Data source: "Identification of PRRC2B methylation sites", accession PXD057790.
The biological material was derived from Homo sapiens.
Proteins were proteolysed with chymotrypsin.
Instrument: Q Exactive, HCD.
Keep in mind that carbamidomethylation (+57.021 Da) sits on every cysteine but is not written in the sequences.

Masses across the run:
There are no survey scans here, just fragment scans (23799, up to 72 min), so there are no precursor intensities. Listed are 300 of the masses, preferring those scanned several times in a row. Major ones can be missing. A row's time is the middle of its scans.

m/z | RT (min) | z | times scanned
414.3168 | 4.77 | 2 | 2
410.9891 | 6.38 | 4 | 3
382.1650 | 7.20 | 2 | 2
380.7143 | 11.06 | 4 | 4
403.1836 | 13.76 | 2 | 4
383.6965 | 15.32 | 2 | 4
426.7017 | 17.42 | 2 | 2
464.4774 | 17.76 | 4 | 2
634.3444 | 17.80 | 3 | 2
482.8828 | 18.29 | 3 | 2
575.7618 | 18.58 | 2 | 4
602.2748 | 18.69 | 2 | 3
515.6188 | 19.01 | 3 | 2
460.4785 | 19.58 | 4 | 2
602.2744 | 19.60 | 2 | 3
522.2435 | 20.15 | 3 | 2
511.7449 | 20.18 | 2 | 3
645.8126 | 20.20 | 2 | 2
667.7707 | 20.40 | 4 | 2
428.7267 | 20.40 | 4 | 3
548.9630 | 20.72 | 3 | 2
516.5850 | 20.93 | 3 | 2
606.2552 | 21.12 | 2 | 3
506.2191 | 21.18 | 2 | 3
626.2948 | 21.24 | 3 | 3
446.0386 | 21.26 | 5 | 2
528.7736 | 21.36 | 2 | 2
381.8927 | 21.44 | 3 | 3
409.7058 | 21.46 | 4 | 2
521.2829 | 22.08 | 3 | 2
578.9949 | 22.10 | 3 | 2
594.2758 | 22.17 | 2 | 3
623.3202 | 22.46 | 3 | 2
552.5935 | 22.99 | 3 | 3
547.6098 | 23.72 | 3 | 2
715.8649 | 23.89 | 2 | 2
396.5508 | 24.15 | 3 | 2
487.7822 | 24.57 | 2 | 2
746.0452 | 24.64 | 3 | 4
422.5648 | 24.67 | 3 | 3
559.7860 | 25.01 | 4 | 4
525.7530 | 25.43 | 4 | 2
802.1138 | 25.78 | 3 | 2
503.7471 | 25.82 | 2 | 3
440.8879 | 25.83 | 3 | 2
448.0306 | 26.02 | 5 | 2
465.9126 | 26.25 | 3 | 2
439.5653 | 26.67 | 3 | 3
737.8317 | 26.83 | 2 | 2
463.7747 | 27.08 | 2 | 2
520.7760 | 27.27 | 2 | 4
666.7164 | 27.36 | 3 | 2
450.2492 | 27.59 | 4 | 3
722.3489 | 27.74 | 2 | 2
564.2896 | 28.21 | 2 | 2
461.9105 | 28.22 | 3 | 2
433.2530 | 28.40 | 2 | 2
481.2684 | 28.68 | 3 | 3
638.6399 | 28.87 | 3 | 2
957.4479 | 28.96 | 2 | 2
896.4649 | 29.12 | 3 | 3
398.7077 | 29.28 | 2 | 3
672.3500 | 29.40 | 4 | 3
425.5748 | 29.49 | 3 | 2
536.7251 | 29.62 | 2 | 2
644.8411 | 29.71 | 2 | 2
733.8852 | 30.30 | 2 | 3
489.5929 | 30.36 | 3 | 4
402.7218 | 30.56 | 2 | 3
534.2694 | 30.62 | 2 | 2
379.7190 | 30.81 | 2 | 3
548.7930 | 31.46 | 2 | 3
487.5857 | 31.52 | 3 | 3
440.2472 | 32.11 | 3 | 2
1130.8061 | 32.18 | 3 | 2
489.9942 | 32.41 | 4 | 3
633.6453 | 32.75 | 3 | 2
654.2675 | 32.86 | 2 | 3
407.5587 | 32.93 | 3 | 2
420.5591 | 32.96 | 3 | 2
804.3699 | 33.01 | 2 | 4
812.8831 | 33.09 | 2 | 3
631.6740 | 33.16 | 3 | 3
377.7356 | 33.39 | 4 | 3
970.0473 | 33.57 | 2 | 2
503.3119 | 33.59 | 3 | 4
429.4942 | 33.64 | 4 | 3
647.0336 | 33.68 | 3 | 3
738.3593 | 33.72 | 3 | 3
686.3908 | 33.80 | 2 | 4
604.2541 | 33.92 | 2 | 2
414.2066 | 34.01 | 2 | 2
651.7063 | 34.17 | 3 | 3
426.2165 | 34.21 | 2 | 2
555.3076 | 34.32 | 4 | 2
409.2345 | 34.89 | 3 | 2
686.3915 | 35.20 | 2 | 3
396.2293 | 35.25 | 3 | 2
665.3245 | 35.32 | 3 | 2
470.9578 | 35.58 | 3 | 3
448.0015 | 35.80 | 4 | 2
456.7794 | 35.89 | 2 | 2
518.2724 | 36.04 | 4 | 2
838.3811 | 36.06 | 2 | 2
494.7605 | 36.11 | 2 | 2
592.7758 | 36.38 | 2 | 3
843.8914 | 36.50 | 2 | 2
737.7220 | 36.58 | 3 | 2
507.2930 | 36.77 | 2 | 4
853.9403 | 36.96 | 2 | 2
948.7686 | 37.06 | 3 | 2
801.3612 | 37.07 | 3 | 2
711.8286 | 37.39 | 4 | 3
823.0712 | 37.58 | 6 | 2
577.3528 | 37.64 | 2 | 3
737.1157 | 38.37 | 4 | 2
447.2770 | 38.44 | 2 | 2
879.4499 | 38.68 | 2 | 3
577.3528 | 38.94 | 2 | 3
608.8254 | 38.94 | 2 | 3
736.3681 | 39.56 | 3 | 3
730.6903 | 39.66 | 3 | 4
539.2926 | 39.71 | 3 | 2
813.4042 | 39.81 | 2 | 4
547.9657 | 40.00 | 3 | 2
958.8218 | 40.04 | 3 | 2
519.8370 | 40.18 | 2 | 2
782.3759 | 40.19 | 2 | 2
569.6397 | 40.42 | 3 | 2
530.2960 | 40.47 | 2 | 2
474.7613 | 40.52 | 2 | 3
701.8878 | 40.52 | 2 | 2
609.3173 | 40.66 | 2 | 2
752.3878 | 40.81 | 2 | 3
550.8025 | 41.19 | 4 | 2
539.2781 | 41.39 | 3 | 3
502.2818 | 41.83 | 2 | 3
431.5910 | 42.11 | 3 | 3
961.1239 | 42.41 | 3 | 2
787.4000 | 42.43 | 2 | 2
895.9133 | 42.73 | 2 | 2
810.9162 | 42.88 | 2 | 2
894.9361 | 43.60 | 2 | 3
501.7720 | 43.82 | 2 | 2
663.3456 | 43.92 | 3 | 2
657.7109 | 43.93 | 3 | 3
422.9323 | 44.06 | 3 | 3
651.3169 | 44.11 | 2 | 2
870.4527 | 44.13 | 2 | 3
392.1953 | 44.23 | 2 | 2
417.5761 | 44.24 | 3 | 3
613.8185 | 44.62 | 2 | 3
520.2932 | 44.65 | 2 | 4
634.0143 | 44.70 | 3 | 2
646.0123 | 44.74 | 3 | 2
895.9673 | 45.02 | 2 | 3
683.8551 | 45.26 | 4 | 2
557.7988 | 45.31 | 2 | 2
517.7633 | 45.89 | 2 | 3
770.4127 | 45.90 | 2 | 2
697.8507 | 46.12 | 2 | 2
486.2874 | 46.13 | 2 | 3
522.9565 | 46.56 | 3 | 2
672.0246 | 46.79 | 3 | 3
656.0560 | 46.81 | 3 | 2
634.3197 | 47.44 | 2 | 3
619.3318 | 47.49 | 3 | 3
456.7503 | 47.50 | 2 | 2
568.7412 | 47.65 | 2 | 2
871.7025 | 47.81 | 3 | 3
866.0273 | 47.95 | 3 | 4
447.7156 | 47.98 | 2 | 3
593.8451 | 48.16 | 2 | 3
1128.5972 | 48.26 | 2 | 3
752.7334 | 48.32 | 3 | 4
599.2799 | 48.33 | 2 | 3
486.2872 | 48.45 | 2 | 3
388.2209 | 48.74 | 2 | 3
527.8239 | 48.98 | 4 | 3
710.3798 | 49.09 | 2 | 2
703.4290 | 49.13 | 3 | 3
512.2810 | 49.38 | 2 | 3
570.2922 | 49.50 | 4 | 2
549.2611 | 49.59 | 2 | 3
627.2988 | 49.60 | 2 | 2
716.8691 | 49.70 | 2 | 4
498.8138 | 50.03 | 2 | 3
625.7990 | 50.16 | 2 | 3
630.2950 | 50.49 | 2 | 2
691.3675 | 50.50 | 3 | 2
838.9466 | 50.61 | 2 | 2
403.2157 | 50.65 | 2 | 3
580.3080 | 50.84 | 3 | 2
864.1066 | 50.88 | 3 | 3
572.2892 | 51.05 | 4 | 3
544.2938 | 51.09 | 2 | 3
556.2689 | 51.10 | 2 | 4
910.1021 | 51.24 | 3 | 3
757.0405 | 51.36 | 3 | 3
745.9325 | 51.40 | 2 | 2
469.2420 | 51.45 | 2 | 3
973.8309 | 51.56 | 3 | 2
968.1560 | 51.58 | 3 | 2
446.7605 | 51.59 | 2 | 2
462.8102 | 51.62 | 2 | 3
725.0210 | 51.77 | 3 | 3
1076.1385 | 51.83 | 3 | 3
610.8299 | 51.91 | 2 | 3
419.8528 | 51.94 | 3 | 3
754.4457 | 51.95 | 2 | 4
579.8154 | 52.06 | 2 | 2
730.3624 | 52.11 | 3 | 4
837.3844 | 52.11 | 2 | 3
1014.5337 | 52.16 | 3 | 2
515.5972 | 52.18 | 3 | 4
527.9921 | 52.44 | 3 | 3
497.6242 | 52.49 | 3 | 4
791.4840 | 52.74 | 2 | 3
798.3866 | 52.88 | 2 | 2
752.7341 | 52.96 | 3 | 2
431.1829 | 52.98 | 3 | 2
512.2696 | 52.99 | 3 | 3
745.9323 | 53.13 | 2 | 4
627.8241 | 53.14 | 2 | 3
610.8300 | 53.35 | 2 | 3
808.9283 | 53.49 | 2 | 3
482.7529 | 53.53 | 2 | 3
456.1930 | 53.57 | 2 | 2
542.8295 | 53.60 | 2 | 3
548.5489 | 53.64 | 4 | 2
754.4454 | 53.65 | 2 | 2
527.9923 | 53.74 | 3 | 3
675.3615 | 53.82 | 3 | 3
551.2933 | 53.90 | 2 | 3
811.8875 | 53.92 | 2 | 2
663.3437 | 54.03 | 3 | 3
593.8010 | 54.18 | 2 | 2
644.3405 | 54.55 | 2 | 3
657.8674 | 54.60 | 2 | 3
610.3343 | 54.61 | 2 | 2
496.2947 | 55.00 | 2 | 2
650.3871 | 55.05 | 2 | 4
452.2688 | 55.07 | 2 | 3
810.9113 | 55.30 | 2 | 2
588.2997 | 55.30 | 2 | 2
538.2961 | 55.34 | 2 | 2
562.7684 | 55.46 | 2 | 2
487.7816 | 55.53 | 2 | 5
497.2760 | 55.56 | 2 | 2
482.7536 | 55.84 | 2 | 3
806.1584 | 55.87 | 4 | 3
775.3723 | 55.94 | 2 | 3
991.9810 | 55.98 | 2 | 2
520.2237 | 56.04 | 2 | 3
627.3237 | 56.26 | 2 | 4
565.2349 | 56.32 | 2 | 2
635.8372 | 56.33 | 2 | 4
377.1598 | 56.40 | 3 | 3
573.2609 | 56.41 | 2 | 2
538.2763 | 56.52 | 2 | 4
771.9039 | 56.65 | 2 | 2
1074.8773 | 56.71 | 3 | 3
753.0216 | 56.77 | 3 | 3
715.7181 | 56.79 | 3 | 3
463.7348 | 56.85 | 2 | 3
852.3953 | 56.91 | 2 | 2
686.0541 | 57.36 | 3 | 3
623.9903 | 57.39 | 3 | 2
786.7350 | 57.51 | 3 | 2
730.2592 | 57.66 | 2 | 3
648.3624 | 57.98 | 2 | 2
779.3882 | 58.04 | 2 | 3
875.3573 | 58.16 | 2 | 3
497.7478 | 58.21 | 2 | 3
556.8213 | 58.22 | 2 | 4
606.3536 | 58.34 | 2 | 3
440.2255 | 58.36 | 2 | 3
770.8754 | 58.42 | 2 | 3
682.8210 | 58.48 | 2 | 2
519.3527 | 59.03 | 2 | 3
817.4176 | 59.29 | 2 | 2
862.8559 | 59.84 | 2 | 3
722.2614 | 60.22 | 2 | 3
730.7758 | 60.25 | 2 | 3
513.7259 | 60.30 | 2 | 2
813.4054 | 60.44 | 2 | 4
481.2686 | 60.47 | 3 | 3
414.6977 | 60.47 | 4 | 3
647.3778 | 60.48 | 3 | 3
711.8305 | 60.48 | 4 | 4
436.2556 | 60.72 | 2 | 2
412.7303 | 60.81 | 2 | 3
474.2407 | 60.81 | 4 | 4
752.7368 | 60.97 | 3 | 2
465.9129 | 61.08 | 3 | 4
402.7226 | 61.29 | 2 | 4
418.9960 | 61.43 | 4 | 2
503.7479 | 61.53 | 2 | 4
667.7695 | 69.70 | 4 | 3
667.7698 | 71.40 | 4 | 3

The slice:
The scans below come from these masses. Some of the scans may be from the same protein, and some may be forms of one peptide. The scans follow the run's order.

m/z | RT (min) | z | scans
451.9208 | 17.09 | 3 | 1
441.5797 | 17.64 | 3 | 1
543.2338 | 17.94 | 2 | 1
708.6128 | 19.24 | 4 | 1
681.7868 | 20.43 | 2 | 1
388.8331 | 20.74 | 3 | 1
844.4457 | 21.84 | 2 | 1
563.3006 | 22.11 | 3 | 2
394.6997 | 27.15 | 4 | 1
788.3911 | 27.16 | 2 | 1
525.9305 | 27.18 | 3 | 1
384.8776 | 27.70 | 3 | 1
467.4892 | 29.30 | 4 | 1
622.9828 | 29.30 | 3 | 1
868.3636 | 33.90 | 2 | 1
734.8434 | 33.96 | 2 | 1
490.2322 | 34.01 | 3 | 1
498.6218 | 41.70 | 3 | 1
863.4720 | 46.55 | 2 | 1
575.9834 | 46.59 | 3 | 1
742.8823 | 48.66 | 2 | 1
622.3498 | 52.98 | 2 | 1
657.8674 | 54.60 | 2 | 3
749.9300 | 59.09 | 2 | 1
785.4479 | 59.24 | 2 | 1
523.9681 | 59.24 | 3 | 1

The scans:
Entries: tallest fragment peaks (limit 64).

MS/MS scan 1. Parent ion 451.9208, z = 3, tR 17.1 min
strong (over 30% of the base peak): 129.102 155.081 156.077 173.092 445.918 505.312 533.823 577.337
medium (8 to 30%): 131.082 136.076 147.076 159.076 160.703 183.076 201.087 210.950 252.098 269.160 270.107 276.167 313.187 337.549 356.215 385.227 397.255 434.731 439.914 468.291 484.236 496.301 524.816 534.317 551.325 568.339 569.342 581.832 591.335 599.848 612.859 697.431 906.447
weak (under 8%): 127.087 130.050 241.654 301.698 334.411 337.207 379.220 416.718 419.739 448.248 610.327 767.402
Explained peaks: 156.077 (y1) | 269.160 (y2) | 397.255 (y3) | 468.291 (y4) | 569.342 (y5) | 697.431 (y6) | 505.312 (y9²⁺) | 533.823 (y10²⁺) | 356.215 (y10³⁺) | 577.337 (y11²⁺) | 385.227 (y11³⁺) | 612.859 (y12²⁺) | 201.087 (b2) | 599.848 (b12²⁺) | 551.325 (y5-H2O) | 276.167 (y5-H2O²⁺) | 496.301 (y9-H2O²⁺) | 524.816 (y10-H2O²⁺) | 568.339 (y11-H2O²⁺) | 183.076 (b2-H2O) | 270.107 (b3-H2O) | 767.402 (b8-H2O) | 434.731 (b9-H2O²⁺) | 591.335 (b12-NH3²⁺) | 173.092 (a2) | 445.918 (precursor-H2O³⁺) | 127.087 (int. GP-CO) | 131.082 (int. AS-CO) | 155.081 (int. GP) | 159.076 (int. AS) | 313.187 (int. PSK)
Candidates:
- EASGPSKKTAKLH: 99%
From: Interleukin enhancer-binding factor 3 (ILF3, Q12906) (or a close relative)

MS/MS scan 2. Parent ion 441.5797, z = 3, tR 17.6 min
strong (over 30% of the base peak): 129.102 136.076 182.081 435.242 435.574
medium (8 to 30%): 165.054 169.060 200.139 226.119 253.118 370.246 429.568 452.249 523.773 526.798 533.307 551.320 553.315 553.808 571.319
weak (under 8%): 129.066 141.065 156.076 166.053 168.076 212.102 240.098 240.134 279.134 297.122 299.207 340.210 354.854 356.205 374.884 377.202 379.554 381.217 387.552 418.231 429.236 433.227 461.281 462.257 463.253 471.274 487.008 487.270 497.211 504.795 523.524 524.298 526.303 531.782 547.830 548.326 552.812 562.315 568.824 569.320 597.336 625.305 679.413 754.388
Explained peaks: 182.081 (y1) | 253.118 (y2) | 381.217 (y3) | 452.249 (y4) | 551.320 (y5) | 679.413 (y6) | 340.210 (y6²⁺) | 461.281 (y8²⁺) | 504.795 (y9²⁺) | 533.307 (y10²⁺) | 568.824 (y11²⁺) | 379.554 (y11³⁺) | 597.336 (y12²⁺) | 524.298 (y10-H2O²⁺) | 168.076 (b2-H2O) | 169.060 (b2-NH3) | 240.098 (b3-NH3) | 297.122 (b4-NH3) | 497.211 (b6-H2O) | 625.305 (b7-H2O) | 754.388 (b8-NH3) | 377.202 (b8-H2O²⁺) | 462.257 (b10-H2O²⁺) | 526.303 (b11-H2O²⁺) | 526.798 (b11-NH3²⁺) | 562.315 (b12-NH3²⁺) | 435.242 (precursor-H2O³⁺) | 435.574 (precursor-NH3³⁺) | 129.066 (int. GA) | 200.139 (int. AK) | 299.207 (int. KVA) | 370.246 (int. VAKA) | 136.076 (Imm-Y)
Candidates:
- QGAGSNKKVAKAY at M+1: 99%
From: Interleukin enhancer-binding factor 3 (ILF3, Q12906)

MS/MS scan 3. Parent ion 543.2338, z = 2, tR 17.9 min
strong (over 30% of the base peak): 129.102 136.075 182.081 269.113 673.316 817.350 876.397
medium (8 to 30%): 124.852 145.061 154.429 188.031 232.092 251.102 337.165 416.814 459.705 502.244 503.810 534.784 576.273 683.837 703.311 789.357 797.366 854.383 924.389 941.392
Explained peaks: 182.081 (y1) | 269.113 (y2) | 854.383 (y9) | 941.392 (y10) | 145.061 (b2) | 232.092 (b3) | 703.311 (b9) | 817.350 (b10) | 251.102 (y2-H2O) | 924.389 (y10-NH3) | 789.357 (a10) | 136.075 (Imm-Y)
Candidates:
- SGSGGRSGGNSY: 99%
From: Interleukin enhancer-binding factor 3 (ILF3, Q12906)

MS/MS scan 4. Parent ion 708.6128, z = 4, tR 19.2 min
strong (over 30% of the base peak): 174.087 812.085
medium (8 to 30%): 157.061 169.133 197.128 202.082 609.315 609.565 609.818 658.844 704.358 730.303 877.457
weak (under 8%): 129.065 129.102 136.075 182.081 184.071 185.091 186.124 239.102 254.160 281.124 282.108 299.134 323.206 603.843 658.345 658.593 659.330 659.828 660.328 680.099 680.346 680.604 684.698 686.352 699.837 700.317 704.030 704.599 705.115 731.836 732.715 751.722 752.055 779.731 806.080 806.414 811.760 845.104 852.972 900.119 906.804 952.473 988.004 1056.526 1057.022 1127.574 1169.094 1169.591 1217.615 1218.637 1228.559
Explained peaks: 182.081 (y1) | 239.102 (y2) | 730.303 (y7) | 1228.559 (y12) | 731.836 (y14²⁺) | 952.473 (y18²⁺) | 1056.526 (y20²⁺) | 1169.094 (y22²⁺) | 779.731 (y22³⁺) | 1217.615 (y23²⁺) | 812.085 (y23³⁺) | 845.104 (y24³⁺) | 877.457 (y25³⁺) | 658.345 (y25⁴⁺) | 680.099 (y26⁴⁺) | 202.082 (b2) | 299.134 (b3) | 184.071 (b2-H2O) | 281.124 (b3-H2O) | 282.108 (b3-NH3) | 174.087 (a2) | 704.358 (precursor-NH3⁴⁺) | 129.065 (int. AG) | 169.133 (int. PV-CO) | 185.091 (int. SP) | 186.124 (int. GK) | 197.128 (int. PV) | 323.206 (int. PPK) | 136.075 (Imm-Y) | 658.593 (y25⁴⁺+i) | 658.844 (y25⁴⁺+2i) | 680.346 (y26⁴⁺+i) | 1057.022 (y20²⁺+i) | 1169.591 (y22²⁺+i)
Candidates:
- NSPVPPKHAGKKQPHGGQQKPSYGSGY: 90%
From: Interleukin enhancer-binding factor 3 (ILF3, Q12906)

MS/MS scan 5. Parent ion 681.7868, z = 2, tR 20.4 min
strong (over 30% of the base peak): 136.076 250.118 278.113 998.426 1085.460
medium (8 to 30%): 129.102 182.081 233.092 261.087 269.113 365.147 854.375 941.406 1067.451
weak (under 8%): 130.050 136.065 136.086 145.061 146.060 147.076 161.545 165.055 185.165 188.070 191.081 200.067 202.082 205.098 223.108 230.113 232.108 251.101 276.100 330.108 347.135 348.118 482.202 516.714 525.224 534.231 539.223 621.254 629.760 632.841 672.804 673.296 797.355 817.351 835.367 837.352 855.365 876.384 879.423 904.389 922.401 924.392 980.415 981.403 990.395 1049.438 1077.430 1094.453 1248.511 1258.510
Compared with scan 3, the neutral mass is about 277.11 Da heavier. The peaks in common include that scan's y1, y2, y9 and y10. Moved by the same mass: scan 3's b9 to 980.415 (b11 here), b10 to 1094.453 (b12 here).
Explained peaks: 182.081 (y1) | 269.113 (y2) | 797.355 (y8) | 854.375 (y9) | 941.406 (y10) | 998.426 (y11) | 1085.460 (y12) | 278.113 (b2) | 365.147 (b3) | 980.415 (b11) | 1094.453 (b12) | 251.101 (y2-H2O) | 837.352 (y9-NH3) | 981.403 (y11-NH3) | 1067.451 (y12-H2O) | 534.231 (y12-H2O²⁺) | 261.087 (b2-NH3) | 347.135 (b3-H2O) | 348.118 (b3-NH3) | 482.202 (b11-NH3²⁺) | 1077.430 (b12-NH3) | 539.223 (b12-NH3²⁺) | 250.118 (a2) | 145.061 (int. SG) | 202.082 (int. NS) | 136.076 (Imm-Y)
Candidates:
- NYSGSGGRSGGNSY: 99%
From: Interleukin enhancer-binding factor 3 (ILF3, Q12906)

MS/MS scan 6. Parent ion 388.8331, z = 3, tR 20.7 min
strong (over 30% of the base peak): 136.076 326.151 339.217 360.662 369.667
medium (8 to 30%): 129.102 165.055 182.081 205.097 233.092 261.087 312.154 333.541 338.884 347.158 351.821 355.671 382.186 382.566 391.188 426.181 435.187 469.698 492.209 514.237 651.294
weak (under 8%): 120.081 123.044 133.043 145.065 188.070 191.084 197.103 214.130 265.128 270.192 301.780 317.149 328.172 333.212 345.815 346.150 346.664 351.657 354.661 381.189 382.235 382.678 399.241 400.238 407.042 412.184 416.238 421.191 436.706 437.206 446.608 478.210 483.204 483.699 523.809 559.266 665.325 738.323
Explained peaks: 182.081 (y1) | 214.130 (b2) | 328.172 (b3) | 514.237 (b5) | 651.294 (b6) | 326.151 (b6²⁺) | 738.323 (b7) | 369.667 (b7²⁺) | 435.187 (b8²⁺) | 492.209 (b9²⁺) | 197.103 (b2-NH3) | 382.186 (b4-NH3) | 317.149 (b6-H2O²⁺) | 360.662 (b7-H2O²⁺) | 426.181 (b8-H2O²⁺) | 483.204 (b9-H2O²⁺) | 483.699 (b9-NH3²⁺) | 136.076 (Imm-Y)
Candidates:
- GRNADHSMNY: 99%
From: Interleukin enhancer-binding factor 3 (ILF3, Q12906)

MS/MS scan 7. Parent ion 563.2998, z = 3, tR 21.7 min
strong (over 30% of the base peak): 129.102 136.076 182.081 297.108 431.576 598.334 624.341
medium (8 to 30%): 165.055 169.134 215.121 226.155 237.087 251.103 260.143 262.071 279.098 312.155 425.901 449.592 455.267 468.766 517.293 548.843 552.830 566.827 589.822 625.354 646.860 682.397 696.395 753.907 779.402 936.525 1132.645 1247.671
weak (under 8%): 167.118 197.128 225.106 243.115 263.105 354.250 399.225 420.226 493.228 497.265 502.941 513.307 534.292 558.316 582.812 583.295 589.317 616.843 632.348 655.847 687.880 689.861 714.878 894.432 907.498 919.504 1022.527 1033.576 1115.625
Explained peaks: 182.081 (y1) | 297.108 (y2) | 493.228 (y4) | 714.878 (y12²⁺) | 260.143 (b2) | 598.334 (b10²⁺) | 646.860 (b11²⁺) | 696.395 (b12²⁺) | 753.907 (b13²⁺) | 279.098 (y2-H2O) | 243.115 (b2-NH3) | 589.822 (b10-NH3²⁺) | 687.880 (b12-NH3²⁺) | 312.155 (int. PVD) | 354.250 (int. PKK) | 136.076 (Imm-Y)
Candidates:
- KMPKKPKNENPVDY: 90%
From: Interleukin enhancer-binding factor 3 (ILF3, Q12906)

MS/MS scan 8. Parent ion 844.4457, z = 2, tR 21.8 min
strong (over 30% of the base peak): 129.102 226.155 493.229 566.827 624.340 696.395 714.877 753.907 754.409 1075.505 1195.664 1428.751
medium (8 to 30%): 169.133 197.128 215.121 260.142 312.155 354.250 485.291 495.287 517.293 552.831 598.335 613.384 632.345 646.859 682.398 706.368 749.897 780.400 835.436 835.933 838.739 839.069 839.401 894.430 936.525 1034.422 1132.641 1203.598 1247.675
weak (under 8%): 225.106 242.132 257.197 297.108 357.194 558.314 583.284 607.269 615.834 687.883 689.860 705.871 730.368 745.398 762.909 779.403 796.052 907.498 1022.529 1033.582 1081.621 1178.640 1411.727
The same neutral mass as scan 7, in a different charge state and at about the same time. Shared peaks include that scan's b2, b10²⁺, b11²⁺, b12²⁺, b13²⁺, y2, y4 and y12²⁺.
Explained peaks: 297.108 (y2) | 493.229 (y4) | 607.269 (y5) | 1075.505 (y9) | 1203.598 (y10) | 1428.751 (y12) | 714.877 (y12²⁺) | 780.400 (y13²⁺) | 260.142 (b2) | 357.194 (b3) | 485.291 (b4) | 613.384 (b5) | 1081.621 (b9) | 1195.664 (b10) | 598.335 (b10²⁺) | 646.859 (b11²⁺) | 696.395 (b12²⁺) | 753.907 (b13²⁺) | 1411.727 (y12-NH3) | 705.871 (y12-H2O²⁺) | 706.368 (y12-NH3²⁺) | 242.132 (b2-H2O) | 1178.640 (b10-NH3) | 687.883 (b12-NH3²⁺) | 745.398 (b13-NH3²⁺) | 835.436 (precursor-H2O²⁺) | 835.933 (precursor-NH3²⁺) | 169.133 (int. PV-CO) | 197.128 (int. PV) | 226.155 (int. PK) | 257.197 (int. KK) | 312.155 (int. PVD) | 354.250 (int. PKK) | 583.284 (int. PKNEN) | 754.409 (b13²⁺+i)
Candidates:
- KMPKKPKNENPVDY: 99%
From: Interleukin enhancer-binding factor 3 (ILF3, Q12906)

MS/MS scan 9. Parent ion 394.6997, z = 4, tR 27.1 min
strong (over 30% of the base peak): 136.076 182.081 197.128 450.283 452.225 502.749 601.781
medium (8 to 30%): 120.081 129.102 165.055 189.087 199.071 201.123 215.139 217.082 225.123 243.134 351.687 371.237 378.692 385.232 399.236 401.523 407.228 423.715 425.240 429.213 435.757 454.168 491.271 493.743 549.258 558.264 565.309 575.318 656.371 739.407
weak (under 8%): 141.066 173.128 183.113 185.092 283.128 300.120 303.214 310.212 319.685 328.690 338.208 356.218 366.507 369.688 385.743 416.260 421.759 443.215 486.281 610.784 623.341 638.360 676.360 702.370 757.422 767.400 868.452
Explained peaks: 450.283 (y3) | 565.309 (y4) | 702.370 (y5) | 351.687 (y5²⁺) | 423.715 (y7²⁺) | 452.225 (y8²⁺) | 502.749 (y9²⁺) | 610.784 (y11²⁺) | 243.134 (b2) | 356.218 (b3) | 493.743 (y9-H2O²⁺) | 558.264 (y10-H2O²⁺) | 601.781 (y11-H2O²⁺) | 225.123 (b2-H2O) | 338.208 (b3-H2O) | 425.240 (b4-H2O) | 215.139 (a2) | 173.128 (int. IS-CO) | 183.113 (int. IS-H2O) | 189.087 (int. SE-CO) | 199.071 (int. SE-H2O) | 201.123 (int. IS) | 217.082 (int. SE) | 120.081 (Imm-F)
Candidates:
- ELISETGGSHDKRF: 99%
From: Interleukin enhancer-binding factor 3 (ILF3, Q12906) (or a close relative)

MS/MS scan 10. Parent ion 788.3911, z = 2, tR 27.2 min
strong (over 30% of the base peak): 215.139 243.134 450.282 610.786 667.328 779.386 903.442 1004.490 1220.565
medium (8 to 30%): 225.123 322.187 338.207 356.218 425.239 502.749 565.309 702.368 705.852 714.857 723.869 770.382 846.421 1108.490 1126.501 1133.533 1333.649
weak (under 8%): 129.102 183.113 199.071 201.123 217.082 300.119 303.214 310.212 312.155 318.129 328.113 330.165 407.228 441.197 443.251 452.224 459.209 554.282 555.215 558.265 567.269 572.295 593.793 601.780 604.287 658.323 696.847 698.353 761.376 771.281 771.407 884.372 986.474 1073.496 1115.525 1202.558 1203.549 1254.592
The same neutral mass as scan 9, in a different charge state and at about the same time. The peaks in common include that scan's b2, b3, y3, y4, y5, y8²⁺, y9²⁺ and y11²⁺.
Explained peaks: 322.187 (y2) | 450.282 (y3) | 565.309 (y4) | 702.368 (y5) | 846.421 (y7) | 903.442 (y8) | 452.224 (y8²⁺) | 1004.490 (y9) | 502.749 (y9²⁺) | 1133.533 (y10) | 567.269 (y10²⁺) | 1220.565 (y11) | 610.786 (y11²⁺) | 1333.649 (y12) | 667.328 (y12²⁺) | 723.869 (y13²⁺) | 243.134 (b2) | 356.218 (b3) | 443.251 (b4) | 572.295 (b5) | 1126.501 (b11) | 1254.592 (b12) | 705.852 (b13²⁺) | 986.474 (y9-H2O) | 1115.525 (y10-H2O) | 558.265 (y10-H2O²⁺) | 1202.558 (y11-H2O) | 1203.549 (y11-NH3) | 601.780 (y11-H2O²⁺) | 658.323 (y12-H2O²⁺) | 225.123 (b2-H2O) | 338.207 (b3-H2O) | 425.239 (b4-H2O) | 554.282 (b5-H2O) | 1108.490 (b11-H2O) | 696.847 (b13-H2O²⁺) | 215.139 (a2) | 779.386 (precursor-H2O²⁺) | 183.113 (int. IS-H2O) | 199.071 (int. SE-H2O) | 201.123 (int. IS) | 217.082 (int. SE) | 300.119 (int. SET-H2O) | 312.155 (int. ISE-H2O) | 318.129 (int. SET) | 330.165 (int. ISE)
Candidates:
- ELISETGGSHDKRF: 99%
From: Interleukin enhancer-binding factor 3 (ILF3, Q12906) (or a close relative)

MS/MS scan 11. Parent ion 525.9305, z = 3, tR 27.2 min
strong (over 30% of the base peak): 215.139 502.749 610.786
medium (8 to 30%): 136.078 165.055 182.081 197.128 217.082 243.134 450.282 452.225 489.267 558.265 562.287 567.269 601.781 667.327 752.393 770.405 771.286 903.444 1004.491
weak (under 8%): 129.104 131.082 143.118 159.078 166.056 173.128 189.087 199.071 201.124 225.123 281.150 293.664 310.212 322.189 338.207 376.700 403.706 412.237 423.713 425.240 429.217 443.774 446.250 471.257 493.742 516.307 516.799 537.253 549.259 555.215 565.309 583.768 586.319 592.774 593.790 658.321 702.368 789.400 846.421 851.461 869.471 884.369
Same neutral mass as scan 9, in a different charge state and at about the same time. The peaks in common include that scan's b2, y3, y4, y5, y7²⁺, y8²⁺, y9²⁺ and y11²⁺.
Explained peaks: 322.189 (y2) | 450.282 (y3) | 565.309 (y4) | 702.368 (y5) | 789.400 (y6) | 846.421 (y7) | 423.713 (y7²⁺) | 903.444 (y8) | 452.225 (y8²⁺) | 1004.491 (y9) | 502.749 (y9²⁺) | 567.269 (y10²⁺) | 610.786 (y11²⁺) | 667.327 (y12²⁺) | 243.134 (b2) | 493.742 (y9-H2O²⁺) | 558.265 (y10-H2O²⁺) | 601.781 (y11-H2O²⁺) | 658.321 (y12-H2O²⁺) | 225.123 (b2-H2O) | 338.207 (b3-H2O) | 425.240 (b4-H2O) | 215.139 (a2) | 173.128 (int. IS-CO) | 189.087 (int. SE-CO) | 199.071 (int. SE-H2O) | 201.124 (int. IS) | 217.082 (int. SE)
Candidates:
- ELISETGGSHDKRF: 99%
From: Interleukin enhancer-binding factor 3 (ILF3, Q12906) (or a close relative)

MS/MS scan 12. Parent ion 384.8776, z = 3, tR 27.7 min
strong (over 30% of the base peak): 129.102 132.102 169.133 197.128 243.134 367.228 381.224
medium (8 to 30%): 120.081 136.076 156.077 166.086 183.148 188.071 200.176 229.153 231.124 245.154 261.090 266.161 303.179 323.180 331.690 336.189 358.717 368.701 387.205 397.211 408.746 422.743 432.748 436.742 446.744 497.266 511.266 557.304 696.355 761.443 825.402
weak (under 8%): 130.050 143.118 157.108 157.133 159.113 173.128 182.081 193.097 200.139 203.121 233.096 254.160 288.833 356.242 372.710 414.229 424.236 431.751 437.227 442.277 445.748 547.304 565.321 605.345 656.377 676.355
Explained peaks: 132.102 (y1) | 266.161 (b2) | 323.180 (b3) | 565.321 (b5) | 331.690 (b6²⁺) | 761.443 (b7) | 381.224 (b7²⁺) | 446.744 (b8²⁺) | 511.266 (b9²⁺) | 243.134 (y2-H2O) | 372.710 (b7-NH3²⁺) | 437.227 (int. HGKN)
Candidates:
- KHGKNPVMEL: 99%
From: Interleukin enhancer-binding factor 3 (ILF3, Q12906)

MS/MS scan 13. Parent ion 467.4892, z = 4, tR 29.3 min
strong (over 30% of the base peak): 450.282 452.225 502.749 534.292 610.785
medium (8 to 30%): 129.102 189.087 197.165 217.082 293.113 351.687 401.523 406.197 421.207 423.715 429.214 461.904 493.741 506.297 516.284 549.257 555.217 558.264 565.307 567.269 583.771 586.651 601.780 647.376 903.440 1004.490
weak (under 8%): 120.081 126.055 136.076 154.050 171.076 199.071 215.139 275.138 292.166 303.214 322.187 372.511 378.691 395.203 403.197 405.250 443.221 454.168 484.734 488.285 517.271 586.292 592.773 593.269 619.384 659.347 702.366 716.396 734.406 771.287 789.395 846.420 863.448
Against scan 9, this peptide measures about 291.16 Da heavier. The peaks in common include scan 9's y3, y4, y5, y5²⁺, y7²⁺, y8²⁺, y9²⁺ and y11²⁺. Moved by the same mass: that scan's b2 to 534.292 (b4 here), b3 to 647.376 (b5 here).
Explained peaks: 322.187 (y2) | 450.282 (y3) | 565.307 (y4) | 702.366 (y5) | 351.687 (y5²⁺) | 789.395 (y6) | 395.203 (y6²⁺) | 846.420 (y7) | 423.715 (y7²⁺) | 903.440 (y8) | 452.225 (y8²⁺) | 1004.490 (y9) | 502.749 (y9²⁺) | 567.269 (y10²⁺) | 610.785 (y11²⁺) | 292.166 (b2) | 421.207 (b3) | 534.292 (b4) | 647.376 (b5) | 734.406 (b6) | 863.448 (b7) | 443.221 (y8-H2O²⁺) | 493.741 (y9-H2O²⁺) | 558.264 (y10-H2O²⁺) | 601.780 (y11-H2O²⁺) | 275.138 (b2-NH3) | 403.197 (b3-H2O) | 516.284 (b4-H2O) | 716.396 (b6-H2O) | 506.297 (a4) | 619.384 (a5) | 189.087 (int. SE-CO) | 199.071 (int. SE-H2O) | 217.082 (int. SE) | 293.113 (int. YE) | 406.197 (int. YEL) | 120.081 (Imm-F) | 136.076 (Imm-Y)
Candidates:
- KYELISETGGSHDKRF: 99%
From: Interleukin enhancer-binding factor 3 (ILF3, Q12906) (or a close relative)

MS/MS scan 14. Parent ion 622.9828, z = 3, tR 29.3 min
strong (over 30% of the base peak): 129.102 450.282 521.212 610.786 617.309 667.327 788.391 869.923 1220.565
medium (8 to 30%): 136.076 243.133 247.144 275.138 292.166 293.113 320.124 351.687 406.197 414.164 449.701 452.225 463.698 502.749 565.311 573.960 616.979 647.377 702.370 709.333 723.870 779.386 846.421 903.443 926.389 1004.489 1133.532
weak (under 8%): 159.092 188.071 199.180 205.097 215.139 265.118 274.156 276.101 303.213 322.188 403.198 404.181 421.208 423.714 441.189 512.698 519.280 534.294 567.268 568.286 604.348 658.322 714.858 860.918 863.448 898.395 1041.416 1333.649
Same neutral mass as scan 13, at another charge and at about the same time. Shared peaks include that scan's y7, y7²⁺, y8, y8²⁺, y9, y9²⁺, y10²⁺ and y11²⁺.
Explained peaks: 322.188 (y2) | 450.282 (y3) | 565.311 (y4) | 702.370 (y5) | 351.687 (y5²⁺) | 846.421 (y7) | 423.714 (y7²⁺) | 903.443 (y8) | 452.225 (y8²⁺) | 1004.489 (y9) | 502.749 (y9²⁺) | 1133.532 (y10) | 567.268 (y10²⁺) | 1220.565 (y11) | 610.786 (y11²⁺) | 1333.649 (y12) | 667.327 (y12²⁺) | 723.870 (y13²⁺) | 788.391 (y14²⁺) | 869.923 (y15²⁺) | 292.166 (b2) | 421.208 (b3) | 534.294 (b4) | 647.377 (b5) | 863.448 (b7) | 709.333 (b13²⁺) | 658.322 (y12-H2O²⁺) | 714.858 (y13-H2O²⁺) | 779.386 (y14-H2O²⁺) | 860.918 (y15-H2O²⁺) | 274.156 (b2-H2O) | 275.138 (b2-NH3) | 403.198 (b3-H2O) | 404.181 (b3-NH3) | 616.979 (precursor-H2O³⁺) | 617.309 (precursor-NH3³⁺) | 215.139 (int. EL-CO) | 243.133 (int. EL) | 265.118 (int. YE-CO) | 293.113 (int. YE) | 406.197 (int. YEL) | 519.280 (int. YELI) | 136.076 (Imm-Y)
Candidates:
- KYELISETGGSHDKRF: 99%
From: Interleukin enhancer-binding factor 3 (ILF3, Q12906) (or a close relative)

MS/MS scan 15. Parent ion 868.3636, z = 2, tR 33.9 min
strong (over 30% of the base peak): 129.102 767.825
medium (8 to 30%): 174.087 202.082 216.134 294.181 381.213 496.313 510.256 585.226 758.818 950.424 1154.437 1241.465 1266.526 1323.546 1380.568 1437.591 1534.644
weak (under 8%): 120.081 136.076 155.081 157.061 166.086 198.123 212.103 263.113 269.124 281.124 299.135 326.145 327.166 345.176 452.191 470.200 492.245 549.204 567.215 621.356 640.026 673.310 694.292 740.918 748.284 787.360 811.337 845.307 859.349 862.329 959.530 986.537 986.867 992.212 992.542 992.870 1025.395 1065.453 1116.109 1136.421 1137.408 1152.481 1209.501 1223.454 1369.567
Explained peaks: 166.086 (y1) | 294.181 (y2) | 381.213 (y3) | 510.256 (y4) | 787.360 (y6) | 950.424 (y7) | 1065.453 (y8) | 1152.481 (y9) | 1209.501 (y10) | 1266.526 (y11) | 1323.546 (y12) | 1380.568 (y13) | 1437.591 (y14) | 1534.644 (y15) | 767.825 (y15²⁺) | 811.337 (y16²⁺) | 202.082 (b2) | 299.135 (b3) | 470.200 (b6) | 492.245 (y4-H2O) | 758.818 (y15-H2O²⁺) | 281.124 (b3-H2O) | 452.191 (b6-H2O) | 567.215 (b8-NH3) | 174.087 (a2) | 859.349 (precursor-H2O²⁺) | 155.081 (int. PG) | 198.123 (int. SK-H2O) | 212.103 (int. PGG) | 216.134 (int. SK) | 269.124 (int. PGGG) | 326.145 (int. PGGGG) | 327.166 (int. ESK-H2O) | 345.176 (int. ESK) | 120.081 (Imm-F) | 136.076 (Imm-Y)
Candidates:
- NSPGGGGGSDYNYESKF: 99%
From: Interleukin enhancer-binding factor 3 (ILF3, Q12906)

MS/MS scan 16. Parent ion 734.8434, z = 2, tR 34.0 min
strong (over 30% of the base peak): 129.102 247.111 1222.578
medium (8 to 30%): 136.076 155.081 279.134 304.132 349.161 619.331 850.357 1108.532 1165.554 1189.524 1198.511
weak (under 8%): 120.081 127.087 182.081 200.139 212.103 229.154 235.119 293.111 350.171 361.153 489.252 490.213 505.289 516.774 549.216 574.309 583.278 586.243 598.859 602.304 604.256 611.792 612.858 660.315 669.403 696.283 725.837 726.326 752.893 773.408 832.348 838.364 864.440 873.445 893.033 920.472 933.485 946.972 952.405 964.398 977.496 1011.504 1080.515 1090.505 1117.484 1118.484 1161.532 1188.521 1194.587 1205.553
Explained peaks: 247.111 (y2) | 304.132 (y3) | 361.153 (y4) | 549.216 (y6) | 696.283 (y7) | 850.357 (y9) | 964.398 (y10) | 1198.511 (y12) | 505.289 (b5) | 619.331 (b6) | 773.408 (b8) | 920.472 (b9) | 977.496 (b10) | 489.252 (b10²⁺) | 1108.532 (b11) | 1165.554 (b12) | 583.278 (b12²⁺) | 1222.578 (b13) | 611.792 (b13²⁺) | 660.315 (b14²⁺) | 602.304 (b6-NH3) | 1205.553 (b13-NH3) | 1194.587 (a13) | 725.837 (precursor-H2O²⁺) | 726.326 (precursor-NH3²⁺) | 127.087 (int. PG-CO) | 155.081 (int. PG) | 200.139 (int. AK) | 212.103 (int. NP) | 235.119 (int. PH) | 349.161 (int. PHN) | 490.213 (int. PGFGM) | 120.081 (Imm-F)
Candidates:
- AAKPHNPGFGMGGPM: 99%
From: Interleukin enhancer-binding factor 3 (ILF3, Q12906)

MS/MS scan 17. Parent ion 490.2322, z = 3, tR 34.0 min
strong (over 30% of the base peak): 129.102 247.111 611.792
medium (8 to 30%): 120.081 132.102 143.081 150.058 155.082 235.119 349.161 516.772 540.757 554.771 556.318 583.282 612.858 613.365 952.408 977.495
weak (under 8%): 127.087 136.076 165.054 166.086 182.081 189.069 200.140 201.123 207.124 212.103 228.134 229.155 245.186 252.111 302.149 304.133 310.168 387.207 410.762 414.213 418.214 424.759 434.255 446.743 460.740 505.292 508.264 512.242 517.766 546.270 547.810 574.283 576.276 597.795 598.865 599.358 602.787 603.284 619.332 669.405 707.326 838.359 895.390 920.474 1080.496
The same neutral mass as scan 16, at another charge and at about the same time. Recurring here: that scan's b5, b6, b9, b10, b12²⁺, b13²⁺, y2 and y3.
Explained peaks: 150.058 (y1) | 247.111 (y2) | 304.133 (y3) | 143.081 (b2) | 505.292 (b5) | 619.332 (b6) | 310.168 (b6²⁺) | 387.207 (b8²⁺) | 920.474 (b9) | 460.740 (b9²⁺) | 977.495 (b10) | 554.771 (b11²⁺) | 583.282 (b12²⁺) | 611.792 (b13²⁺) | 127.087 (b3-H2O²⁺) | 602.787 (b13-H2O²⁺) | 603.284 (b13-NH3²⁺) | 155.082 (int. PG) | 189.069 (int. GM) | 200.140 (int. AK) | 207.124 (int. PH-CO) | 212.103 (int. NP) | 235.119 (int. PH) | 252.111 (int. HN) | 302.149 (int. PGF) | 349.161 (int. PHN) | 120.081 (Imm-F)
Candidates:
- AAKPHNPGFGMGGPM: 99%
From: Interleukin enhancer-binding factor 3 (ILF3, Q12906)

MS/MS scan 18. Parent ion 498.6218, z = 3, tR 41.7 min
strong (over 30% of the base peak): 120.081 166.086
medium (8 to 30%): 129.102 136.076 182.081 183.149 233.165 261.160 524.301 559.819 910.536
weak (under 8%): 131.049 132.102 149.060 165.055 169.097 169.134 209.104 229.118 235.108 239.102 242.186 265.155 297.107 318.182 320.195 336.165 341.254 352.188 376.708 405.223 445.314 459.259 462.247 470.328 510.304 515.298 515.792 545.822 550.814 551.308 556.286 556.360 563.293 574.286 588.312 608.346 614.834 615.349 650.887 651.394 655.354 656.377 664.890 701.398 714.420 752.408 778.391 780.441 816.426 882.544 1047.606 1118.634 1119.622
Explained peaks: 166.086 (y1) | 780.441 (y7) | 242.186 (b2) | 341.254 (b3) | 714.420 (b7) | 910.536 (b9) | 524.301 (b10²⁺) | 1118.634 (b11) | 559.819 (b11²⁺) | 608.346 (b12²⁺) | 664.890 (b13²⁺) | 261.160 (y2-H2O) | 320.195 (b6-H2O²⁺) | 515.298 (b10-H2O²⁺) | 515.792 (b10-NH3²⁺) | 550.814 (b11-H2O²⁺) | 551.308 (b11-NH3²⁺) | 656.377 (b13-NH3²⁺) | 882.544 (a9) | 169.097 (int. AP) | 209.104 (int. HA) | 405.223 (int. PVHA) | 120.081 (Imm-F)
Candidates:
- KLVSQTGPVHAPIF: 99%
From: Interleukin enhancer-binding factor 3 (ILF3, Q12906)

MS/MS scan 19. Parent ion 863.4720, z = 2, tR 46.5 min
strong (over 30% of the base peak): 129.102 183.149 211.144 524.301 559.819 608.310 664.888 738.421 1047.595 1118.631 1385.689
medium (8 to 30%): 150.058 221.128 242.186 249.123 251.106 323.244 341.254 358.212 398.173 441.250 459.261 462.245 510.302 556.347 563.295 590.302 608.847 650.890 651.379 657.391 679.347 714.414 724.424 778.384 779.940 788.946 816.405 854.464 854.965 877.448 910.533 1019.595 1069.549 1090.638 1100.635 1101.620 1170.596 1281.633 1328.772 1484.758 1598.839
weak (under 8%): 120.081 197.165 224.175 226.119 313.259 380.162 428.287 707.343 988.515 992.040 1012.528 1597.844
Against scan 18, this peptide measures about 232.09 Da heavier. Recurring here: that scan's b2, b3, b7, b9, b10²⁺, b11, b11²⁺ and b13²⁺. Moved by the same mass: that scan's y1 to 398.173 (y3 here), y7 to 1012.528 (y9 here).
Explained peaks: 150.058 (y1) | 251.106 (y2) | 398.173 (y3) | 608.310 (y5) | 679.347 (y6) | 816.405 (y7) | 1012.528 (y9) | 1069.549 (y10) | 1170.596 (y11) | 1385.689 (y13) | 1484.758 (y14) | 1597.844 (y15) | 242.186 (b2) | 341.254 (b3) | 428.287 (b4) | 556.347 (b5) | 657.391 (b6) | 714.414 (b7) | 910.533 (b9) | 1047.595 (b10) | 524.301 (b10²⁺) | 1118.631 (b11) | 559.819 (b11²⁺) | 1328.772 (b13) | 664.888 (b13²⁺) | 738.421 (b14²⁺) | 788.946 (b15²⁺) | 380.162 (y3-H2O) | 590.302 (y5-H2O) | 1281.633 (y12-NH3) | 224.175 (b2-H2O) | 323.244 (b3-H2O) | 779.940 (b15-H2O²⁺) | 313.259 (a3) | 1019.595 (a10) | 1090.638 (a11) | 854.464 (precursor-H2O²⁺) | 854.965 (precursor-NH3²⁺) | 183.149 (int. PI-CO) | 211.144 (int. PI) | 221.128 (int. FT-CO) | 249.123 (int. FT) | 358.212 (int. PIF) | 459.261 (int. PIFT) | 120.081 (Imm-F) | 1598.839 (y15+i)
Candidates:
- KLVSQTGPVHAPIFTM: 99%
From: Interleukin enhancer-binding factor 3 (ILF3, Q12906)

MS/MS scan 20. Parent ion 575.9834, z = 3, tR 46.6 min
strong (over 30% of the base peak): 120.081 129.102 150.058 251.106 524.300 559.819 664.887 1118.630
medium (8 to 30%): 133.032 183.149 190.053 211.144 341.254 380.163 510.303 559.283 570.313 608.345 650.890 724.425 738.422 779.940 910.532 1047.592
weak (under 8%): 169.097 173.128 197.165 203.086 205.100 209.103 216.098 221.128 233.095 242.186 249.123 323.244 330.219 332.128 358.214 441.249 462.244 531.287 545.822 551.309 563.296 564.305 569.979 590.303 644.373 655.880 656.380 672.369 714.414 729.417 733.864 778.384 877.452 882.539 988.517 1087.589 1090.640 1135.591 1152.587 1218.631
Same neutral mass as scan 19, in a different charge state and at about the same time. The peaks in common include that scan's b10, b10²⁺, b11, b11²⁺, b13²⁺, b14²⁺, y1 and y2.
Explained peaks: 150.058 (y1) | 251.106 (y2) | 242.186 (b2) | 341.254 (b3) | 714.414 (b7) | 910.532 (b9) | 1047.592 (b10) | 524.300 (b10²⁺) | 1118.630 (b11) | 559.819 (b11²⁺) | 608.345 (b12²⁺) | 664.887 (b13²⁺) | 738.422 (b14²⁺) | 233.095 (y2-H2O) | 380.163 (y3-H2O) | 590.303 (y5-H2O) | 1152.587 (y11-H2O) | 323.244 (b3-H2O) | 551.309 (b11-NH3²⁺) | 655.880 (b13-H2O²⁺) | 656.380 (b13-NH3²⁺) | 729.417 (b14-H2O²⁺) | 779.940 (b15-H2O²⁺) | 882.539 (a9) | 1090.640 (a11) | 569.979 (precursor-H2O³⁺) | 570.313 (precursor-NH3³⁺) | 169.097 (int. AP) | 183.149 (int. PI-CO) | 209.103 (int. HA) | 211.144 (int. PI) | 216.098 (int. SQ) | 221.128 (int. FT-CO) | 249.123 (int. FT) | 358.214 (int. PIF) | 120.081 (Imm-F)
Candidates:
- KLVSQTGPVHAPIFTM: 99%
From: Interleukin enhancer-binding factor 3 (ILF3, Q12906)

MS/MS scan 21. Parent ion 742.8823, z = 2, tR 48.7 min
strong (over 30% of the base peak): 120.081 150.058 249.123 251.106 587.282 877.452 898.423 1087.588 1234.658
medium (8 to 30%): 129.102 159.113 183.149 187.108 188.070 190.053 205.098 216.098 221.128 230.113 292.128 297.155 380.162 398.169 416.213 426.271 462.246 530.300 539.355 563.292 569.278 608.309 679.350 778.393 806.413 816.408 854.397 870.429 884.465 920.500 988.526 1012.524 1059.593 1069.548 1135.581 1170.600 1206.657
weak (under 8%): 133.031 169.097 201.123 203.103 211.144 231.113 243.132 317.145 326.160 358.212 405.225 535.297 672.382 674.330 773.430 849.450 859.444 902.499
Against scan 20, this peptide measures about 241.18 Da lighter. Recurring here: that scan's y1 and y2. Shifted by that mass: scan 20's b10 to 806.413 (b8 here), b11 to 877.452 (b9 here).
Explained peaks: 150.058 (y1) | 251.106 (y2) | 608.309 (y5) | 679.350 (y6) | 816.408 (y7) | 1012.524 (y9) | 1069.548 (y10) | 1170.600 (y11) | 187.108 (b2) | 416.213 (b4) | 806.413 (b8) | 877.452 (b9) | 1087.588 (b11) | 1234.658 (b12) | 380.162 (y3-H2O) | 169.097 (b2-H2O) | 297.155 (b3-H2O) | 859.444 (b9-H2O) | 535.297 (b11-H2O²⁺) | 159.113 (a2) | 1059.593 (a11) | 1206.657 (a12) | 183.149 (int. PI-CO) | 211.144 (int. PI) | 216.098 (int. SQ) | 221.128 (int. FT-CO) | 230.113 (int. QT) | 231.113 (int. FT-H2O) | 249.123 (int. FT) | 317.145 (int. SQT) | 358.212 (int. PIF) | 405.225 (int. PVHA) | 120.081 (Imm-F)
Candidates:
- VSQTGPVHAPIFTM: 99%
From: Interleukin enhancer-binding factor 3 (ILF3, Q12906)

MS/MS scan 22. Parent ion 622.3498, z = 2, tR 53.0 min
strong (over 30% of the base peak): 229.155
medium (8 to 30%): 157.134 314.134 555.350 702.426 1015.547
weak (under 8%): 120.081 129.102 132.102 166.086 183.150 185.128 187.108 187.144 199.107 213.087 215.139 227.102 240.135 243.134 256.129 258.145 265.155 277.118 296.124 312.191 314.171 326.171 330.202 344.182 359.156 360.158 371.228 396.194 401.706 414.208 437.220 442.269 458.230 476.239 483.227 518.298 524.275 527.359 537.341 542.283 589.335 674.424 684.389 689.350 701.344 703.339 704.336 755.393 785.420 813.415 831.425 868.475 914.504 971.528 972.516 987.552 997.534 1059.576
Explained peaks: 132.102 (y1) | 229.155 (y2) | 330.202 (y3) | 542.283 (y5) | 689.350 (y6) | 1059.576 (y9) | 185.128 (b2) | 314.171 (b3) | 442.269 (b4) | 555.350 (b5) | 702.426 (b6) | 914.504 (b8) | 1015.547 (b9) | 312.191 (y3-H2O) | 524.275 (y5-H2O) | 537.341 (b5-H2O) | 997.534 (b9-H2O) | 157.134 (a2) | 527.359 (a5) | 674.424 (a6) | 987.552 (a9) | 199.107 (int. TP) | 213.087 (int. PD) | 215.139 (int. LE-CO) | 240.135 (int. EK-H2O) | 243.134 (int. LE) | 258.145 (int. EK) | 296.124 (int. PDT-H2O) | 314.134 (int. PDT) | 360.158 (int. FPD) | 371.228 (int. LEK) | 518.298 (int. EKLF) | 120.081 (Imm-F)
Candidates:
- ALEKLFPDTPL: 99%
From: Interleukin enhancer-binding factor 3 (ILF3, Q12906)

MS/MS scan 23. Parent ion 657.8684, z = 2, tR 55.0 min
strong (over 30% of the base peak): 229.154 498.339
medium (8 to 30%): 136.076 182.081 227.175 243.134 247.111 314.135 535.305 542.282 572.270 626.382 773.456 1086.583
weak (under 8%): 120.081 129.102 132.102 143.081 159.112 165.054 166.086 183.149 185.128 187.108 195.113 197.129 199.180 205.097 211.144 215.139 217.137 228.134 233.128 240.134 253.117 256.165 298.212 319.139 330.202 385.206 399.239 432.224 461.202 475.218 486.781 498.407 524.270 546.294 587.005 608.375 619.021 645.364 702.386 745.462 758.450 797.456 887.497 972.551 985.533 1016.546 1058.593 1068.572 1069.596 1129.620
Relative to scan 22, this peptide measures about 71.04 Da heavier. The peaks in common include that scan's y1, y2, y3 and y5. Moved by the same mass: that scan's b2 to 256.165 (b3 here), b3 to 385.206 (b4 here), b5 to 626.382 (b6 here), b6 to 773.456 (b7 here), b8 to 985.533 (b9 here).
Explained peaks: 132.102 (y1) | 229.154 (y2) | 330.202 (y3) | 542.282 (y5) | 143.081 (b2) | 256.165 (b3) | 385.206 (b4) | 626.382 (b6) | 773.456 (b7) | 985.533 (b9) | 1086.583 (b10) | 211.144 (y2-H2O) | 524.270 (y5-H2O) | 608.375 (b6-H2O) | 1068.572 (b10-H2O) | 745.462 (a7) | 1058.593 (a10) | 185.128 (int. AL) | 215.139 (int. LE-CO) | 243.134 (int. LE) | 314.135 (int. PDT) | 461.202 (int. FPDT) | 120.081 (Imm-F)
Candidates:
- AALEKLFPDTPL: 99%
From: Interleukin enhancer-binding factor 3 (ILF3, Q12906)

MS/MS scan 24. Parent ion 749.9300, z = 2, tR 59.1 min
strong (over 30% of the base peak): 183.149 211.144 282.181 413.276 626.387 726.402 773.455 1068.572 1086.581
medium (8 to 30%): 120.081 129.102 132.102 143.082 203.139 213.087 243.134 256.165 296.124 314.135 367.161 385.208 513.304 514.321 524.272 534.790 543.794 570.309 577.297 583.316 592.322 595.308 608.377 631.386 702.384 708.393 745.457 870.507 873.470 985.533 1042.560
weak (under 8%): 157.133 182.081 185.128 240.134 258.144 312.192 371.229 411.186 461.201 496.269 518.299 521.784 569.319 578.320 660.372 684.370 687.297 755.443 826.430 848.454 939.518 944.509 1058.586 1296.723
Compared with scan 23, the neutral mass is about 184.12 Da heavier. The peaks in common include that scan's b2, b3, b4, b6, b7, b9, b10 and y1. Shifted by that mass: that scan's y2 to 413.276 (y4 here), y3 to 514.321 (y5 here), y5 to 726.402 (y7 here).
Explained peaks: 132.102 (y1) | 203.139 (y2) | 413.276 (y4) | 514.321 (y5) | 726.402 (y7) | 873.470 (y8) | 143.082 (b2) | 256.165 (b3) | 385.208 (b4) | 513.304 (b5) | 626.387 (b6) | 773.455 (b7) | 870.507 (b8) | 985.533 (b9) | 1086.581 (b10) | 543.794 (b10²⁺) | 592.322 (b11²⁺) | 1296.723 (b12) | 185.128 (y2-H2O) | 708.393 (y7-H2O) | 608.377 (b6-H2O) | 755.443 (b7-H2O) | 1068.572 (b10-H2O) | 534.790 (b10-H2O²⁺) | 583.316 (b11-H2O²⁺) | 745.457 (a7) | 1058.586 (a10) | 183.149 (int. PL-CO) | 211.144 (int. PL) | 213.087 (int. PD) | 240.134 (int. EK-H2O) | 243.134 (int. LE) | 258.144 (int. EK) | 282.181 (int. PLA) | 296.124 (int. PDT-H2O) | 312.192 (int. TPL) | 314.135 (int. PDT) | 371.229 (int. LEK) | 411.186 (int. PDTP) | 461.201 (int. FPDT) | 518.299 (int. EKLF) | 524.272 (int. PDTPL) | 595.308 (int. PDTPLA) | 120.081 (Imm-F)
Candidates:
- AALEKLFPDTPLAL: 99%
From: Interleukin enhancer-binding factor 3 (ILF3, Q12906)

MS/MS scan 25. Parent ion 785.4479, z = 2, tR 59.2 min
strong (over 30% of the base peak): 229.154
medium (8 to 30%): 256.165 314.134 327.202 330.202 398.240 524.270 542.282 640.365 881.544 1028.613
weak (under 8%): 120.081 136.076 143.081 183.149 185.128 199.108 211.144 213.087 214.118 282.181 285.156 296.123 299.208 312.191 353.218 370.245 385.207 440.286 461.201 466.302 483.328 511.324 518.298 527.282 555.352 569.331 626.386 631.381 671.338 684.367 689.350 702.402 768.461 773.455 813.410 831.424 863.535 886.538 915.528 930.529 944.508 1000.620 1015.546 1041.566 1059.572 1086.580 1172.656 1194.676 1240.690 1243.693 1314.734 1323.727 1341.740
Against scan 23, this peptide measures about 255.16 Da heavier. The peaks in common include that scan's b2, b3, y2, y3 and y5. Shifted by that mass: that scan's b4 to 640.365 (b7 here), b6 to 881.544 (b9 here), b7 to 1028.613 (b10 here), b9 to 1240.690 (b12 here), b10 to 1341.740 (b13 here).
Explained peaks: 229.154 (y2) | 330.202 (y3) | 542.282 (y5) | 689.350 (y6) | 930.529 (y8) | 1059.572 (y9) | 1172.656 (y10) | 1243.693 (y11) | 1314.734 (y12) | 143.081 (b2) | 256.165 (b3) | 327.202 (b4) | 398.240 (b5) | 511.324 (b6) | 640.365 (b7) | 768.461 (b8) | 881.544 (b9) | 1028.613 (b10) | 1240.690 (b12) | 1341.740 (b13) | 211.144 (y2-H2O) | 312.191 (y3-H2O) | 524.270 (y5-H2O) | 671.338 (y6-H2O) | 1041.566 (y9-H2O) | 863.535 (b9-H2O) | 1323.727 (b13-H2O) | 299.208 (a4) | 370.245 (a5) | 483.328 (a6) | 1000.620 (a10) | 185.128 (int. AL) | 199.108 (int. TP) | 213.087 (int. PD) | 296.123 (int. PDT-H2O) | 314.134 (int. PDT) | 385.207 (int. AALE) | 461.201 (int. FPDT) | 518.298 (int. EKLF) | 120.081 (Imm-F)
Candidates:
- AALAALEKLFPDTPL: 99%
From: Interleukin enhancer-binding factor 3 (ILF3, Q12906)

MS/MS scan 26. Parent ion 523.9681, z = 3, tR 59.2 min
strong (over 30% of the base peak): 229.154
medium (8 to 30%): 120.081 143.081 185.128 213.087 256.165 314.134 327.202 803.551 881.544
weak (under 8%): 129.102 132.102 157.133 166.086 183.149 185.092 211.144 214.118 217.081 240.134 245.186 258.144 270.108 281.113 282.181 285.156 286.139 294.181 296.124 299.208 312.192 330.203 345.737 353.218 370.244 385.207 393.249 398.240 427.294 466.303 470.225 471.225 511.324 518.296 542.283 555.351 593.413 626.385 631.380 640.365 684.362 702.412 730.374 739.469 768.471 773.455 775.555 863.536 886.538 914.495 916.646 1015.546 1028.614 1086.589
Same neutral mass as scan 25, in a different charge state and at about the same time. Recurring here: scan 25's b5, b6, b7, b9, b10, y2, y3 and y5.
Explained peaks: 132.102 (y1) | 229.154 (y2) | 330.203 (y3) | 542.283 (y5) | 143.081 (b2) | 256.165 (b3) | 327.202 (b4) | 398.240 (b5) | 511.324 (b6) | 640.365 (b7) | 881.544 (b9) | 1028.614 (b10) | 211.144 (y2-H2O) | 312.192 (y3-H2O) | 863.536 (b9-H2O) | 299.208 (a4) | 370.244 (a5) | 518.296 (precursor-NH3³⁺) | 157.133 (int. AL-CO) | 185.092 (int. PD-CO) | 185.128 (int. AL) | 213.087 (int. PD) | 217.081 (int. DT) | 240.134 (int. EK-H2O) | 258.144 (int. EK) | 296.124 (int. PDT-H2O) | 314.134 (int. PDT) | 385.207 (int. AALE) | 120.081 (Imm-F)
Candidates:
- AALAALEKLFPDTPL: 99%
From: Interleukin enhancer-binding factor 3 (ILF3, Q12906)

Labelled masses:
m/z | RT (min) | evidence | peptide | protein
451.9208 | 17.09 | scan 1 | EASGPSKKTAKLH | ILF3 (or a close relative)
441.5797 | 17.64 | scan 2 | QGAGSNKKVAKAY at M+1 | ILF3
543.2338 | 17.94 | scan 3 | SGSGGRSGGNSY | ILF3
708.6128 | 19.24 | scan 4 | NSPVPPKHAGKKQPHGGQQKPSYGSGY | ILF3
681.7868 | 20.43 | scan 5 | NYSGSGGRSGGNSY | ILF3
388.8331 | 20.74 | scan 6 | GRNADHSMNY | ILF3
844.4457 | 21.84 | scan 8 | KMPKKPKNENPVDY | ILF3
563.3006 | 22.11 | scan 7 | KMPKKPKNENPVDY | ILF3
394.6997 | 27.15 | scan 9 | ELISETGGSHDKRF | ILF3 (or a close relative)
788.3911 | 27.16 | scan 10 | ELISETGGSHDKRF | ILF3 (or a close relative)
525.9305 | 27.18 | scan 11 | ELISETGGSHDKRF | ILF3 (or a close relative)
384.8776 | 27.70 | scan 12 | KHGKNPVMEL | ILF3
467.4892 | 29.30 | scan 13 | KYELISETGGSHDKRF | ILF3 (or a close relative)
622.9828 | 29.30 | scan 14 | KYELISETGGSHDKRF | ILF3 (or a close relative)
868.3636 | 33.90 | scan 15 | NSPGGGGGSDYNYESKF | ILF3
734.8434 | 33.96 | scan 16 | AAKPHNPGFGMGGPM | ILF3
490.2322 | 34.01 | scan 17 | AAKPHNPGFGMGGPM | ILF3
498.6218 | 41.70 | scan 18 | KLVSQTGPVHAPIF | ILF3
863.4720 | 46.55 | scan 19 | KLVSQTGPVHAPIFTM | ILF3
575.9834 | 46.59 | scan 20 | KLVSQTGPVHAPIFTM | ILF3
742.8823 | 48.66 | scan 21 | VSQTGPVHAPIFTM | ILF3
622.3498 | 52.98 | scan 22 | ALEKLFPDTPL | ILF3
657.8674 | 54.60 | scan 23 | AALEKLFPDTPL | ILF3
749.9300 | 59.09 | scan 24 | AALEKLFPDTPLAL | ILF3
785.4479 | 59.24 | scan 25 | AALAALEKLFPDTPL | ILF3
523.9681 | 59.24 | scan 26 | AALAALEKLFPDTPL | ILF3

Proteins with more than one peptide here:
- Scans 1, 2, 3, 4, 5, 6, 7, 8, 9, 10, 11, 12, 13, 14, 15, 16, 17, 18, 19, 20, 21, 22, 23, 24, 25 and 26: 19 peptides of Interleukin enhancer-binding factor 3 (ILF3, Q12906). These scans cover residues 342-355, 419-434, 444-456, 523-532, 540-555, 567-596, 615-629, 723-749, 791-821 and 882-891 of its 894 residues. 3 of the peptides could also come from a close relative.